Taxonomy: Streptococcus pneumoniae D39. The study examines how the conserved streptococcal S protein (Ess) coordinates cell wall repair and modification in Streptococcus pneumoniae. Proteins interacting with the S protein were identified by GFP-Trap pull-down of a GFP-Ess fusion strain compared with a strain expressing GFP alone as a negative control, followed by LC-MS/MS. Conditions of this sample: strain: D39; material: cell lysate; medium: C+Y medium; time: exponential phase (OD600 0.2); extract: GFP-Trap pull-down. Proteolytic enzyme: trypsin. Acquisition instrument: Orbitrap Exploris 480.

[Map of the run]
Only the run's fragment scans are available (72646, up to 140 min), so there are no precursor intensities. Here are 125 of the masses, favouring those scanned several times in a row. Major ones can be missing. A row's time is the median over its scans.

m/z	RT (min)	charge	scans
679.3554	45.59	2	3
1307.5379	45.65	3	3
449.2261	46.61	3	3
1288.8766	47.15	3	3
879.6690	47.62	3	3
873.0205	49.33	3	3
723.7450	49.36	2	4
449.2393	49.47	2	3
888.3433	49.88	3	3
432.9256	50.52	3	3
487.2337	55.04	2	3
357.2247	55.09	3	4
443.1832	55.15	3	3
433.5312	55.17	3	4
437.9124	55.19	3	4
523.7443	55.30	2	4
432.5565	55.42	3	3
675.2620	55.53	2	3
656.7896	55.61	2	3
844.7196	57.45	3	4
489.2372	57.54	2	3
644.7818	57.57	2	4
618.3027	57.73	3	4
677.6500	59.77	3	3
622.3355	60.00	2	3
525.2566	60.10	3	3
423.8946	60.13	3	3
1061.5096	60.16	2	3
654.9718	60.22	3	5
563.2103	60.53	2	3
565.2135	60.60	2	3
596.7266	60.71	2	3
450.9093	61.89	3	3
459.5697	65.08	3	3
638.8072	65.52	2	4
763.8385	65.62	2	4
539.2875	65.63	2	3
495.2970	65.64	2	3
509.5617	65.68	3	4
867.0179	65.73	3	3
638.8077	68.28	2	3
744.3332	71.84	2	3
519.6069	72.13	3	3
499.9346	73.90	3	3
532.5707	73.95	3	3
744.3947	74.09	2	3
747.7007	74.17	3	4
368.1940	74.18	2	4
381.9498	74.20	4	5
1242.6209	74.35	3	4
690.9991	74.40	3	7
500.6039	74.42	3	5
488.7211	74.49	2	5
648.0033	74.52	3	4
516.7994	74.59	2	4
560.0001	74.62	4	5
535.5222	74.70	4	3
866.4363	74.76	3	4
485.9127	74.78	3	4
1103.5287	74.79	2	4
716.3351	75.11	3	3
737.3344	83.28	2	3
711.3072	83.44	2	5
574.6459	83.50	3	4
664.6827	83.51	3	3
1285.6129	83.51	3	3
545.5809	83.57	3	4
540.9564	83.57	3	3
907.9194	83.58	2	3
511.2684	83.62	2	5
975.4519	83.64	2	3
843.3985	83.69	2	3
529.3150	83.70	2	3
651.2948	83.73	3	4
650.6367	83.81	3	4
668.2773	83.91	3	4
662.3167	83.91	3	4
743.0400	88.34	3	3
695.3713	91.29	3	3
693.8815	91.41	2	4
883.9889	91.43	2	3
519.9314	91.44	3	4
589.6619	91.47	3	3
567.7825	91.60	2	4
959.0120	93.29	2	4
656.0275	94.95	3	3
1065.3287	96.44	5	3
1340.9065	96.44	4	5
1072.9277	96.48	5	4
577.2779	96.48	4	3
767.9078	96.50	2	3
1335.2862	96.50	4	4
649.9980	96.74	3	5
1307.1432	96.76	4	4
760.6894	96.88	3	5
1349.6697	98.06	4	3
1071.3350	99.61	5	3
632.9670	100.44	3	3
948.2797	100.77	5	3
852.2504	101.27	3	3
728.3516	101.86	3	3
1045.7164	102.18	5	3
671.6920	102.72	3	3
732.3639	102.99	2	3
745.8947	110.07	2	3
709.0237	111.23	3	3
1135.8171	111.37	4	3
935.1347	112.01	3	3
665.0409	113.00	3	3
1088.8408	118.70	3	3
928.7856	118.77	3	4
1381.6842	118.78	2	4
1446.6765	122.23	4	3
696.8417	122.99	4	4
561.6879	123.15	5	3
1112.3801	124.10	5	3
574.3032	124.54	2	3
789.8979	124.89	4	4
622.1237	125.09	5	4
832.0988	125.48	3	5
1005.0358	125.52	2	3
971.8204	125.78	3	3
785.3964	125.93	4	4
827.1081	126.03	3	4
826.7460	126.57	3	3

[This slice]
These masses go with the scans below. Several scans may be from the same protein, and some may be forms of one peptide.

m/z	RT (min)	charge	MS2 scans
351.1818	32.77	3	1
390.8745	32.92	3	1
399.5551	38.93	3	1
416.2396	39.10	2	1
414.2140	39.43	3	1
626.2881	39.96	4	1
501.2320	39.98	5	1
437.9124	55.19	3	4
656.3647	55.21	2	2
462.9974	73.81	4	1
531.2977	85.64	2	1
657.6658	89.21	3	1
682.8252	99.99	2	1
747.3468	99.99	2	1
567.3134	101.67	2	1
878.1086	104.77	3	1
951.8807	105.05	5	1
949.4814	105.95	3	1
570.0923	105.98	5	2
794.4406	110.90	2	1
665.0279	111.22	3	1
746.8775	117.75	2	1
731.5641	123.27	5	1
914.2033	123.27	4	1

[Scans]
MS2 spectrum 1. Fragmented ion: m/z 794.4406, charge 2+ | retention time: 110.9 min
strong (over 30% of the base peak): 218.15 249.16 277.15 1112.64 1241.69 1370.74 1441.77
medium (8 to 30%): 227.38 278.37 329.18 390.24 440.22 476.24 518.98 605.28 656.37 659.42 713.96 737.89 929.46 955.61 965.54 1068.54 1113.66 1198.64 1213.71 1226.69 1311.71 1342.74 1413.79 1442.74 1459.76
Annotation: 218.15 (y2 +AK), 476.24 (y4 +EE), 605.28 (y5 +E), 929.46 (y8 +PNI), 1198.64 (y10 +IR), 1311.71 (y11 +I), 656.37 (y11^2), 737.89 (y12^2 +Y), 277.15 (b2 +LY), 390.24 (b3 +I), 659.42 (b5 +IR), 1112.64 (b9), 1241.69 (b10 +E), 1370.74 (b11 +E), 1441.77 (b12 +A), 329.18 (y3-18), 1068.54 (y9-17), 249.16 (a2), 1342.74 (a11)
Call: LYIIRPNIEEEAK, very high

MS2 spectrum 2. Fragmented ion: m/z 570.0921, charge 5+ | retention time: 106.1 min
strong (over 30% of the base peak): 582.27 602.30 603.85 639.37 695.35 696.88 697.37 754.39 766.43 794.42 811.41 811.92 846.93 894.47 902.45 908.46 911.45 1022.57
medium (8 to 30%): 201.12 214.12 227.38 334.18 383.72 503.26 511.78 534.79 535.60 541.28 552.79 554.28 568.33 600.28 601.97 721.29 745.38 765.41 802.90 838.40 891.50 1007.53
Annotation: 894.47 (y7), 1022.57 (y8 +K), 511.78 (y8^2), 568.33 (y9^2 +L), 603.85 (y10^2 +A), 639.37 (y11^2 +A), 696.88 (y12^2 +D), 754.39 (y13^2 +D), 503.26 (y13^3), 811.41 (y14^2 +N), 541.28 (y14^3), 846.93 (y15^2 +A), 911.45 (y16^2 +E), 600.28 (b5), 745.38 (y13-18^2), 802.90 (y14-17^2), 902.45 (y16-18^2), 582.27 (b5-18), 695.35 (b6-18), 794.42 (b7-18), 908.46 (b8-18), 1007.53 (b9-18), 201.12 (internal LS), 214.12 (internal VN), 811.92 (y14^2 M+1)
Call: EGLYHIVNVEANDDAALKEFDRLSK, very high

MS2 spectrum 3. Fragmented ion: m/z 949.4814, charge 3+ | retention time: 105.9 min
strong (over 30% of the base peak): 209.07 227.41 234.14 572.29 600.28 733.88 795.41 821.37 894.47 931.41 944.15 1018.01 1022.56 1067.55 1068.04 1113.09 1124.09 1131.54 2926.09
The same neutral mass as scan 2, in a different charge state and at about the same time. The peaks in common include that scan's b5, y7 and y8.
Annotation: 234.14 (y2 +SK), 894.47 (y7), 1022.56 (y8 +K), 1018.01 (y18^2), 1067.55 (y19^2 +V), 1124.09 (y20^2 +I), 600.28 (b5), 1068.04 (y19^2 M+1)
Call: EGLYHIVNVEANDDAALKEFDRLSK, high

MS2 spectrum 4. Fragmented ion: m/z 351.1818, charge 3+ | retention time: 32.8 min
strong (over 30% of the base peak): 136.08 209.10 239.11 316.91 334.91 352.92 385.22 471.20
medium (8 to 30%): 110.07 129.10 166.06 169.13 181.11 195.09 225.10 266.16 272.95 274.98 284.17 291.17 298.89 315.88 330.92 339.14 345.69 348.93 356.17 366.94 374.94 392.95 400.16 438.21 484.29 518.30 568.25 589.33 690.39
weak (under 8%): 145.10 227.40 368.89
Annotation: 284.17 (y2 +HK), 385.22 (y3 +T), 484.29 (y4 +V), 291.17 (y5^2 +P), 209.10 (b2 +AH), 356.17 (b3 +F), 471.20 (b4 +D), 568.25 (b5 +P), 129.10 (y1-18), 266.16 (y2-18), 181.11 (a2), 400.16 (internal HFD), 110.07 (imm(H))
Call: AHFDPVTHK, very high

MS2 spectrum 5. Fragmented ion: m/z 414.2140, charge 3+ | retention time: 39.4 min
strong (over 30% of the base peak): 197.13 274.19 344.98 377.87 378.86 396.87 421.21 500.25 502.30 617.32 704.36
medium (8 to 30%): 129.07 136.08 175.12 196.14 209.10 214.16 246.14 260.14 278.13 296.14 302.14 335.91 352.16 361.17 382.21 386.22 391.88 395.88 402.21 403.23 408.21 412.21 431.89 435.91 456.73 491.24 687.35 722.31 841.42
Annotation: 175.12 (y1 +R), 274.19 (y2 +V), 403.23 (y3 +E), 502.30 (y4 +V), 617.32 (y5 +D), 704.36 (y6 +S), 841.42 (y7 +H), 421.21 (y7^2), 456.73 (y8^2 +A), 500.25 (y9^2 +S), 412.21 (y7-18^2), 491.24 (y9-18^2), 382.21 (b4-18), 260.14 (b5-18^2), 722.31 (b7-17), 361.17 (b7-18^2), 214.16 (a2), 408.21 (parent-18^3), 209.10 (internal AH), 278.13 (internal SAH-18), 296.14 (internal SAH)
Call: QISAHSDVEVR, very high

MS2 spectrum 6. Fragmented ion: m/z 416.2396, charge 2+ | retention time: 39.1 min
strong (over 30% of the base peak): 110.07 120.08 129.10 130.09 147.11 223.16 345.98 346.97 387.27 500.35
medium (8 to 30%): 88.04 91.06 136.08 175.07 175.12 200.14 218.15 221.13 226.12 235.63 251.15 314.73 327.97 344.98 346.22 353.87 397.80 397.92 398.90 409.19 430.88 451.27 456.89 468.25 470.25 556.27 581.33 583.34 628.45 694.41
Annotation: 147.11 (y1 +K), 218.15 (y2 +A), 468.25 (y4 +SY), 581.33 (y5 +I), 694.41 (y6 +L), 251.15 (b2 +HL), 451.27 (b4 +IS), 129.10 (y1-18), 130.09 (y1-17), 200.14 (y2-18), 346.22 (b3-18), 223.16 (a2), 110.07 (imm(H)), 136.08 (imm(Y))
Call: HLISYAK, very high

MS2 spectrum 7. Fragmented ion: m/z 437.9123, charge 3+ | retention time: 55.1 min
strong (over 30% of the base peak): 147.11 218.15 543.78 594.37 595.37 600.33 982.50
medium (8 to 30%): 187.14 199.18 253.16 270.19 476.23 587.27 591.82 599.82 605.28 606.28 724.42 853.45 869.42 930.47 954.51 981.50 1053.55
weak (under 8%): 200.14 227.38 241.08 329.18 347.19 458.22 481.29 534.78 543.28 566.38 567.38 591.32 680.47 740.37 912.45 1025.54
Compared with scan 1, this peptide measures about 276.15 Da lighter. Recurring here: that scan's y2, y4 and y5. Shifted by that mass, divided by the ion's charge: that scan's y12^2 to 599.82 (y10^2 here).
Annotation: 147.11 (y1 +K), 218.15 (y2 +A), 347.19 (y3 +E), 476.23 (y4 +E), 605.28 (y5 +E), 543.28 (y9^2), 599.82 (y10^2 +I), 594.37 (b5), 200.14 (y2-18), 329.18 (y3-18), 458.22 (y4-18), 587.27 (y5-18), 199.18 (a2), 566.38 (a5), 481.29 (internal IRPN)
Call: IIRPNIEEEAK, very high

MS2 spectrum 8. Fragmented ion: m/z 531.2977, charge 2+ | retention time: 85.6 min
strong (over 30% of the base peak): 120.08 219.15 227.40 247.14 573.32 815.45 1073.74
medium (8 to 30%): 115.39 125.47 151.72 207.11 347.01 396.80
Annotation: 573.32 (y5), 815.45 (y7 +LE), 247.14 (b2 +FV), 219.15 (a2), 120.08 (imm(F))
Call: FVLEPSIEK, high

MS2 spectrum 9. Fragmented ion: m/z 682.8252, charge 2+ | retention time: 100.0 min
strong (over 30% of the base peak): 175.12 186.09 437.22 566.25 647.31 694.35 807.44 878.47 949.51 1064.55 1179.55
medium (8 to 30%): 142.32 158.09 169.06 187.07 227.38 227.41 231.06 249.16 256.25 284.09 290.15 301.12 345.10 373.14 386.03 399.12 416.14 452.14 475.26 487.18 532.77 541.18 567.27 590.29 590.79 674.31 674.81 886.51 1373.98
Annotation: 175.12 (y1 +R), 290.15 (y2 +D), 437.22 (y3 +F), 566.25 (y4 +E), 694.35 (y5 +K), 807.44 (y6 +L), 878.47 (y7 +A), 949.51 (y8 +A), 475.26 (y8^2), 1064.55 (y9 +D), 532.77 (y9^2), 1179.55 (y10 +D), 590.29 (y10^2), 647.31 (y11^2 +N), 186.09 (b2 +AN), 301.12 (b3 +D), 416.14 (b4 +D), 487.18 (b5 +A), 169.06 (b2-17), 284.09 (b3-17), 399.12 (b4-17), 541.18 (b6-17), 158.09 (a2), 674.31 (parent-17^2), 187.07 (internal DA), 231.06 (internal DD), 345.10 (internal NDD), 373.14 (internal DDAA), 590.79 (y10^2 M+1), 674.81 (parent-17^2 M+1)
Call: ANDDAALKEFDR, very high

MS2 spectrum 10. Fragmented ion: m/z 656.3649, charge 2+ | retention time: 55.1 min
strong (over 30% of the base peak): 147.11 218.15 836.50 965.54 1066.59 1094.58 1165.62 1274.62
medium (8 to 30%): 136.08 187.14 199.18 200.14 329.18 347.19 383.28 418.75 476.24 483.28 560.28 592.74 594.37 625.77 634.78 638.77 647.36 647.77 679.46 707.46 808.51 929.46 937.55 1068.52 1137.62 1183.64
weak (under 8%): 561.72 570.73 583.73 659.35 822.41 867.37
The same neutral mass as scan 7, in a different charge state and at about the same time. The peaks in common include scan 7's b5, y1, y2, y3 and y4.
Annotation: 147.11 (y1 +K), 218.15 (y2 +A), 347.19 (y3 +E), 476.24 (y4 +E), 929.46 (y8), 383.28 (b3 +IIR), 594.37 (b5 +PN), 707.46 (b6 +I), 836.50 (b7 +E), 418.75 (b7^2), 965.54 (b8 +E), 483.28 (b8^2), 1094.58 (b9 +E), 1165.62 (b10 +A), 200.14 (y2-18), 329.18 (y3-18), 199.18 (a2), 679.46 (a6), 937.55 (a8), 1066.59 (a9), 1137.62 (a10), 647.36 (parent-18^2)
Call: IIRPNIEEEAK, very high

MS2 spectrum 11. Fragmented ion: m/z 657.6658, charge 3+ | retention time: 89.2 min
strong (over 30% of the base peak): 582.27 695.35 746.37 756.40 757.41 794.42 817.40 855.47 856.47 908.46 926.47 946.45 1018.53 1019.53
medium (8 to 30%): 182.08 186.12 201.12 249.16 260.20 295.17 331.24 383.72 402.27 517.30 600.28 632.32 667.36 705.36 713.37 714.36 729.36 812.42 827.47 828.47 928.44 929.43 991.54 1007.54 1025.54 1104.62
Annotation: 260.20 (y2 +LK), 331.24 (y3 +A), 402.27 (y4 +A), 517.30 (y5 +D), 632.32 (y6 +D), 746.37 (y7 +N), 817.40 (y8 +A), 946.45 (y9 +E), 600.28 (b5), 713.37 (b6 +I), 812.42 (b7 +V), 926.47 (b8 +N), 1025.54 (b9 +V), 928.44 (y9-18), 929.43 (y9-17), 582.27 (b5-18), 695.35 (b6-18), 794.42 (b7-18), 908.46 (b8-18), 1007.54 (b9-18)
Call: EGLYHIVNVEANDDAALK, very high

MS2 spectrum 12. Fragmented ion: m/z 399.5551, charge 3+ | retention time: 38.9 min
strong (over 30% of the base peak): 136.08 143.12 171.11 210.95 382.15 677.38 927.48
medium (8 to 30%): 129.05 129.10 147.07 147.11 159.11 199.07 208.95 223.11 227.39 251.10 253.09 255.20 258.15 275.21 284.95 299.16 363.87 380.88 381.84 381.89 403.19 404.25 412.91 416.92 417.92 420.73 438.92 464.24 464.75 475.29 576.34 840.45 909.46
Annotation: 147.11 (y1 +K), 275.21 (y2 +K), 404.25 (y3 +E), 475.29 (y4 +A), 576.34 (y5 +T), 677.38 (y6 +T), 840.45 (y7 +Y), 420.73 (y7^2), 927.48 (y8 +S), 464.24 (y8^2), 171.11 (b2 +VA), 129.10 (y1-18), 909.46 (y8-18), 143.12 (a2), 223.11 (internal SY-28), 251.10 (internal SY), 258.15 (internal EK), 136.08 (imm(Y))
Call: VAVSYTTAEKK, very high

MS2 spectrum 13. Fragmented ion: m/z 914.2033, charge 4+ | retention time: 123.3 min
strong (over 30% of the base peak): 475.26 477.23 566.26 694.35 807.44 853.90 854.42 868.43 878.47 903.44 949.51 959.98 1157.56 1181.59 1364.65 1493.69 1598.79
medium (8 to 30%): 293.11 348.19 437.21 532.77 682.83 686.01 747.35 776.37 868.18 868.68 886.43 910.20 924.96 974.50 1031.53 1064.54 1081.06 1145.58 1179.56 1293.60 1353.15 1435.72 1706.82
Against scan 9, this peptide measures about 2289.15 Da heavier. The peaks in common include scan 9's y5, y6, y7, y8, y8^2, y9, y9^2 and y10.
Annotation: 437.21 (y3 +FDR), 566.26 (y4 +E), 694.35 (y5 +K), 807.44 (y6 +L), 878.47 (y7 +A), 949.51 (y8 +A), 475.26 (y8^2), 1064.54 (y9 +D), 532.77 (y9^2), 1179.56 (y10 +D), 1293.60 (y11 +N), 1364.65 (y12 +A), 682.83 (y12^2), 1493.69 (y13 +E), 747.35 (y13^2), 853.90 (y15^2 +NV), 903.44 (y16^2 +V), 959.98 (y17^2 +I), 686.01 (y18^3 +H), 868.18 (y29^4), 348.19 (b3 +LAY), 477.23 (b4 +E), 1435.72 (b12), 1598.79 (b13 +Y), 868.43 (b14^2 +H), 924.96 (b15^2 +I), 974.50 (b16^2 +V), 1031.53 (b17^2 +N), 1081.06 (b18^2 +V), 1145.58 (b19^2 +E), 1353.15 (b23^2), 293.11 (internal YE)
Call: LAYEIQDFREGLYHIVNVEANDDAALKEFDR, very high

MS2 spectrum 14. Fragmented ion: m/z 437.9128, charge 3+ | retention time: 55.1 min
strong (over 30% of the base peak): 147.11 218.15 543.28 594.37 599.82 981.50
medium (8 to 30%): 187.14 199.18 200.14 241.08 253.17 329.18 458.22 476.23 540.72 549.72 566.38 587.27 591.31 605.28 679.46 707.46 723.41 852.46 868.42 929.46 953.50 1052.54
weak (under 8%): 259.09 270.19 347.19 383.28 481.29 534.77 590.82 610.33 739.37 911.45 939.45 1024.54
Same neutral mass as scan 10, at another charge and at about the same time. Recurring here: that scan's b3, b5, b6, y1, y2, y3, y4 and y8.
Annotation: 147.11 (y1 +K), 218.15 (y2 +A), 347.19 (y3 +E), 476.23 (y4 +E), 605.28 (y5 +E), 929.46 (y8 +PNI), 543.28 (y9^2 +R), 599.82 (y10^2 +I), 383.28 (b3 +IIR), 594.37 (b5 +PN), 707.46 (b6 +I), 200.14 (y2-18), 329.18 (y3-18), 458.22 (y4-18), 587.27 (y5-18), 911.45 (y8-18), 534.77 (y9-17^2), 590.82 (y10-18^2), 591.31 (y10-17^2), 199.18 (a2), 566.38 (a5), 679.46 (a6), 241.08 (internal EE-18), 259.09 (internal EE), 270.19 (internal IR), 481.29 (internal IRPN)
Call: IIRPNIEEEAK, very high

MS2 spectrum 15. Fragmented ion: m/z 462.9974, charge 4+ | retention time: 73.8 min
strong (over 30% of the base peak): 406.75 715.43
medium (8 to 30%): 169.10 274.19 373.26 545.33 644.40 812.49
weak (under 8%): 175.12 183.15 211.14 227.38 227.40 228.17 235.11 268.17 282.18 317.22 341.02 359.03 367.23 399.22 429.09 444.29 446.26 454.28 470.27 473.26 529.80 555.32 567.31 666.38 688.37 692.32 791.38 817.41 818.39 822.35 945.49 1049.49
Annotation: 175.12 (y1 +R), 274.19 (y2 +V), 373.26 (y3 +V), 444.29 (y4 +A), 688.37 (y6 +DE), 817.41 (y7 +E), 945.49 (y8 +K), 473.26 (y8^2), 529.80 (y9^2 +L), 228.17 (b2 +VK), 692.32 (b6), 555.32 (y5-18), 211.14 (b2-17), 268.17 (b3-17), 399.22 (internal EAVV)
Call: VKGYDEVLKEDEAVVR, very high

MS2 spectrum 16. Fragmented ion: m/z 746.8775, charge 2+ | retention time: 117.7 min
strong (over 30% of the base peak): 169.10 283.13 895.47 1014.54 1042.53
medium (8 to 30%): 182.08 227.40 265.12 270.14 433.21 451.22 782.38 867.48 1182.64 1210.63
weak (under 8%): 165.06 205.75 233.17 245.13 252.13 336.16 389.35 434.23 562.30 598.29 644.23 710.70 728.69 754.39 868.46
Annotation: 182.08 (y1 +Y), 283.13 (y2 +T), 451.22 (y4 +PA), 598.29 (y5 +F), 562.30 (b4), 782.38 (b6 +GY), 895.47 (b7 +L), 1042.53 (b8 +F), 1210.63 (b10 +PA), 265.12 (y2-18), 336.16 (y3-18), 433.21 (y4-18), 754.39 (a6), 1014.54 (a8), 169.10 (internal PA), 245.13 (internal FP), 252.13 (internal PAT-18), 270.14 (internal PAT)
Call: YRLEGYLFPATY, very high

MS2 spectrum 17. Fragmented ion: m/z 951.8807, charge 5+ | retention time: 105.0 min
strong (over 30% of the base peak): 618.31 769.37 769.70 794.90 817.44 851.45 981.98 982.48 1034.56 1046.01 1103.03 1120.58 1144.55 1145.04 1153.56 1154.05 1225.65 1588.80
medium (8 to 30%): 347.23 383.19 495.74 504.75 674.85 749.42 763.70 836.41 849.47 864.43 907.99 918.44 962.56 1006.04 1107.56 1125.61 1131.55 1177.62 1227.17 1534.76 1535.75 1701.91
Annotation: -
Call: unassigned

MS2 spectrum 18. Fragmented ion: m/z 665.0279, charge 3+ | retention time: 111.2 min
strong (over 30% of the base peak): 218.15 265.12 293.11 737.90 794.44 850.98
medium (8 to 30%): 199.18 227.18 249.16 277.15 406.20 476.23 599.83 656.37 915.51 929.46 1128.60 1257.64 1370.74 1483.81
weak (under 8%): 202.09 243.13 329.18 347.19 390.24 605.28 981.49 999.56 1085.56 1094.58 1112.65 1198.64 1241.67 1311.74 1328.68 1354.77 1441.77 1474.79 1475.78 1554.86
Compared with scan 1, this peptide measures about 405.20 Da heavier. Recurring here: that scan's y2, y4, y5, y8, y10, y11, y11^2 and y12^2.
Annotation: 218.15 (y2 +AK), 347.19 (y3 +E), 476.23 (y4 +E), 605.28 (y5 +E), 929.46 (y8 +PNI), 1085.56 (y9 +R), 1198.64 (y10 +I), 599.83 (y10^2), 1311.74 (y11 +I), 656.37 (y11^2), 1474.79 (y12 +Y), 737.90 (y12^2), 794.44 (y13^2 +L), 850.98 (y14^2 +I), 915.51 (y15^2 +E), 293.11 (b2 +YE), 406.20 (b3 +I), 329.18 (y3-18), 265.12 (a2), 199.18 (internal IL-28), 227.18 (internal IL), 243.13 (internal EI), 249.16 (internal LY-28), 277.15 (internal LY), 390.24 (internal ILY)
Call: YEILYIIRPNIEEEAK, very high

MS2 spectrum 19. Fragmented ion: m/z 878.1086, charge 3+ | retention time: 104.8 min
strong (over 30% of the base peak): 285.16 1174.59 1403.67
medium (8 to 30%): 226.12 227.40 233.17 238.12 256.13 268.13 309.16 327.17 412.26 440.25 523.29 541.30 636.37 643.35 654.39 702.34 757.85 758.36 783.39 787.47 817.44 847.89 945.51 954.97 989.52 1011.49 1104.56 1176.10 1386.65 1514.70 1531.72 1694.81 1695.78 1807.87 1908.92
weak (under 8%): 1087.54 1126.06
Annotation: 787.47 (y6), 989.52 (y8 +SD), 1104.56 (y9 +D), 1403.67 (y12 +PSD), 702.34 (y12^2), 1531.72 (y13 +Q), 1807.87 (y15 +LY), 1908.92 (y16 +T), 954.97 (y16^2), 1126.06 (y20^2), 1174.59 (y21^2 +P), 783.39 (y21^3), 285.16 (b3 +NGL), 1087.54 (y9-17), 1386.65 (y12-17), 1514.70 (y13-17), 757.85 (y13-17^2), 268.13 (b3-17), 226.12 (internal QP), 238.12 (internal PGT-18), 256.13 (internal PGT), 327.17 (internal PGTA), 440.25 (internal PGTAI), 541.30 (internal PGTAIT), 758.36 (y13-17^2 M+1)
Call: NGLPGTAITLYQPSDDSDIRELEK, high

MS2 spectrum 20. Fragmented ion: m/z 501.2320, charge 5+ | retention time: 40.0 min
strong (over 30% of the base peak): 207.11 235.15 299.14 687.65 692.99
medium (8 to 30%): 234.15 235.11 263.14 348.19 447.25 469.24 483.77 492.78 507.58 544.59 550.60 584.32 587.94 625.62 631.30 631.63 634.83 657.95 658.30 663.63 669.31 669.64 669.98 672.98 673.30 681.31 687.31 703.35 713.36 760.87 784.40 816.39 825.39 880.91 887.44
Annotation: 234.15 (y2 +SK), 348.19 (y3 +N), 447.25 (y4 +V), 584.32 (y5 +H), 713.36 (y6 +E), 784.40 (y7 +A), 634.83 (y11^2), 703.35 (y12^2 +H), 469.24 (y12^3), 760.87 (y13^2 +D), 507.58 (y13^3), 825.39 (y14^2 +E), 550.60 (y14^3), 631.30 (y16^3 +NQ), 669.31 (y17^3 +N), 692.99 (y18^3 +A), 263.14 (b2 +VY), 816.39 (y14-18^2), 880.91 (y15-17^2), 235.15 (a2), 207.11 (internal YA-28), 235.11 (internal YA), 631.63 (y16^3 M+1)
Call: VYYANNQEDHDRNVAEHVNSK, very high

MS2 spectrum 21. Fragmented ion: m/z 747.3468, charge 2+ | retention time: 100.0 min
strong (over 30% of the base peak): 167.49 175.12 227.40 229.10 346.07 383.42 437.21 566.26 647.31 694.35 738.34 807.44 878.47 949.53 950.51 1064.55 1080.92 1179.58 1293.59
Compared with scan 9, the neutral mass is about 129.04 Da heavier. The peaks in common include that scan's y3, y4, y5, y6, y7, y8, y9 and y11^2.
Annotation: 175.12 (y1 +R), 437.21 (y3 +FD), 566.26 (y4 +E), 694.35 (y5 +K), 807.44 (y6 +L), 878.47 (y7 +A), 949.53 (y8 +A), 1064.55 (y9 +D), 1179.58 (y10 +D), 1293.59 (y11 +N), 647.31 (y11^2), 738.34 (parent-18^2)
Call: EANDDAALKEFDR, very high

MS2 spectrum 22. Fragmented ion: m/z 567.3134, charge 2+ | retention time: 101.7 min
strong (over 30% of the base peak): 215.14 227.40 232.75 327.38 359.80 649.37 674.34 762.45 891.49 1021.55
Annotation: 649.37 (y5), 762.45 (y6 +L), 891.49 (y7 +E), 215.14 (a2)
Call: IEELVEFVR, high

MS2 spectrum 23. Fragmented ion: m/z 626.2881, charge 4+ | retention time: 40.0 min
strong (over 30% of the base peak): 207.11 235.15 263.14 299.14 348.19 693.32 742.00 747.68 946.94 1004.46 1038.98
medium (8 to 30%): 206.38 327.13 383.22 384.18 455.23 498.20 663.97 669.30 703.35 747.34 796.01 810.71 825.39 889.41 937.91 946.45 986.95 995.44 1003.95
Same neutral mass as scan 20, at another charge and at about the same time. Shared peaks include that scan's b2, y3, y12^2, y14^2 and y17^3.
Annotation: 348.19 (y3 +NSK), 703.35 (y12^2), 825.39 (y14^2 +ED), 889.41 (y15^2 +Q), 946.45 (y16^2 +N), 669.30 (y17^3 +N), 1038.98 (y18^2 +A), 747.34 (y19^3 +Y), 263.14 (b2 +VY), 384.18 (y7-17^2), 937.91 (y16-17^2), 235.15 (a2), 747.68 (y19^3 M+1)
Call: VYYANNQEDHDRNVAEHVNSK, high

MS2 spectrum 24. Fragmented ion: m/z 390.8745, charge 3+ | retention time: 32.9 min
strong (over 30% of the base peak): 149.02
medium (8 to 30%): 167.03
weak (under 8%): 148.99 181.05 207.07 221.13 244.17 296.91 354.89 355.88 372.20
Annotation: 244.17 (y2 +PK), 372.20 (b3 +NRT)
Call: NRTPIETDPK, very low

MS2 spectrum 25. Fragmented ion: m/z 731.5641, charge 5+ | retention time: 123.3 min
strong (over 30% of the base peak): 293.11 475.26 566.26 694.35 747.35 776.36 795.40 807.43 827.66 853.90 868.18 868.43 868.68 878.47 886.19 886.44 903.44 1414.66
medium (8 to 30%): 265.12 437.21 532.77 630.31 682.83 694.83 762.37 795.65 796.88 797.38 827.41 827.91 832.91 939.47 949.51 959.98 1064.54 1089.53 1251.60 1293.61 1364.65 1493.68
Same neutral mass as scan 13, in a different charge state and at about the same time. Shared peaks include that scan's y11, y12, y12^2, y13, y13^2, y15^2, y16^2 and y17^2.
Annotation: 437.21 (y3 +FDR), 566.26 (y4 +E), 694.35 (y5 +K), 807.43 (y6 +L), 878.47 (y7 +A), 949.51 (y8 +A), 475.26 (y8^2), 1064.54 (y9 +D), 532.77 (y9^2), 1293.61 (y11 +ND), 1364.65 (y12 +A), 682.83 (y12^2), 1493.68 (y13 +E), 747.35 (y13^2), 796.88 (y14^2 +V), 853.90 (y15^2 +N), 903.44 (y16^2 +V), 959.98 (y17^2 +I), 868.43 (b14^2), 265.12 (internal YE-28), 293.11 (internal YE), 797.38 (y14^2 M+1)
Call: LAYEIQDFREGLYHIVNVEANDDAALKEFDR, high

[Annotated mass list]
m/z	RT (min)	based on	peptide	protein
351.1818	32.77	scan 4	AHFDPVTHK	Cof family protein (A0A0H2ZP04)
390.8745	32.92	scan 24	NRTPIETDPK (only a guess)	Carboxymuconolactone decarboxylase-like domain-containing protein (A0A0H2ZNM1), if the peptide is right
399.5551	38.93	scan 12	VAVSYTTAEKK	mltG
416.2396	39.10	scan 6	HLISYAK	Cof family protein (A0A0H2ZP04)
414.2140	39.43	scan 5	QISAHSDVEVR	cshB
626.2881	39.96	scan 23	VYYANNQEDHDRNVAEHVNSK	mltG
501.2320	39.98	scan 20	VYYANNQEDHDRNVAEHVNSK	mltG
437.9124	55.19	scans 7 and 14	IIRPNIEEEAK	rpsF
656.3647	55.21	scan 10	IIRPNIEEEAK	rpsF
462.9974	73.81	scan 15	VKGYDEVLKEDEAVVR	mltG
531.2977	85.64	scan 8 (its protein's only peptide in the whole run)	FVLEPSIEK	tarI (rests on one peptide)
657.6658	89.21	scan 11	EGLYHIVNVEANDDAALK	rpsF
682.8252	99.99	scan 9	ANDDAALKEFDR	rpsF
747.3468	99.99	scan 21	EANDDAALKEFDR	rpsF
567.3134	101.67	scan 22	IEELVEFVR	Cof family protein (A0A0H2ZP04)
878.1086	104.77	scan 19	NGLPGTAITLYQPSDDSDIRELEK	cshB
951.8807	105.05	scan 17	unlabelled	-
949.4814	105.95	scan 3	EGLYHIVNVEANDDAALKEFDRLSK	rpsF
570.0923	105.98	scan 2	EGLYHIVNVEANDDAALKEFDRLSK	rpsF
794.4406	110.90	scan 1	LYIIRPNIEEEAK	rpsF
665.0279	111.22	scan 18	YEILYIIRPNIEEEAK	rpsF
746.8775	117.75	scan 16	YRLEGYLFPATY	mltG
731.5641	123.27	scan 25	LAYEIQDFREGLYHIVNVEANDDAALKEFDR	rpsF
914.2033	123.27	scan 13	LAYEIQDFREGLYHIVNVEANDDAALKEFDR	rpsF

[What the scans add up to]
- Scans 1, 2, 3, 7, 9, 10, 11, 13, 14, 18, 21 and 25: 8 peptides of Small ribosomal subunit protein bS6 (rpsF, Q04JK8). These scans cover residues 4-19 and 48-81 of its 96 residues.
- Scans 4, 6 and 22: 3 peptides of Cof family protein (SPD_1794, A0A0H2ZP04). These scans cover residues 89-95, 326-334 and 417-425 of its 462 residues.
- Scans 5 and 19: 2 peptides of DEAD-box ATP-dependent RNA helicase CshB (cshB, A0A0H2ZPR8). These scans cover residues 91-101 and 336-359 of its 447 residues.
- Scans 12, 15, 16, 20 and 23: 4 peptides of Endolytic murein transglycosylase (mltG, A0A0H2ZLQ1). These scans cover residues 24-39, 132-142, 367-378 and 529-549 of its 551 residues.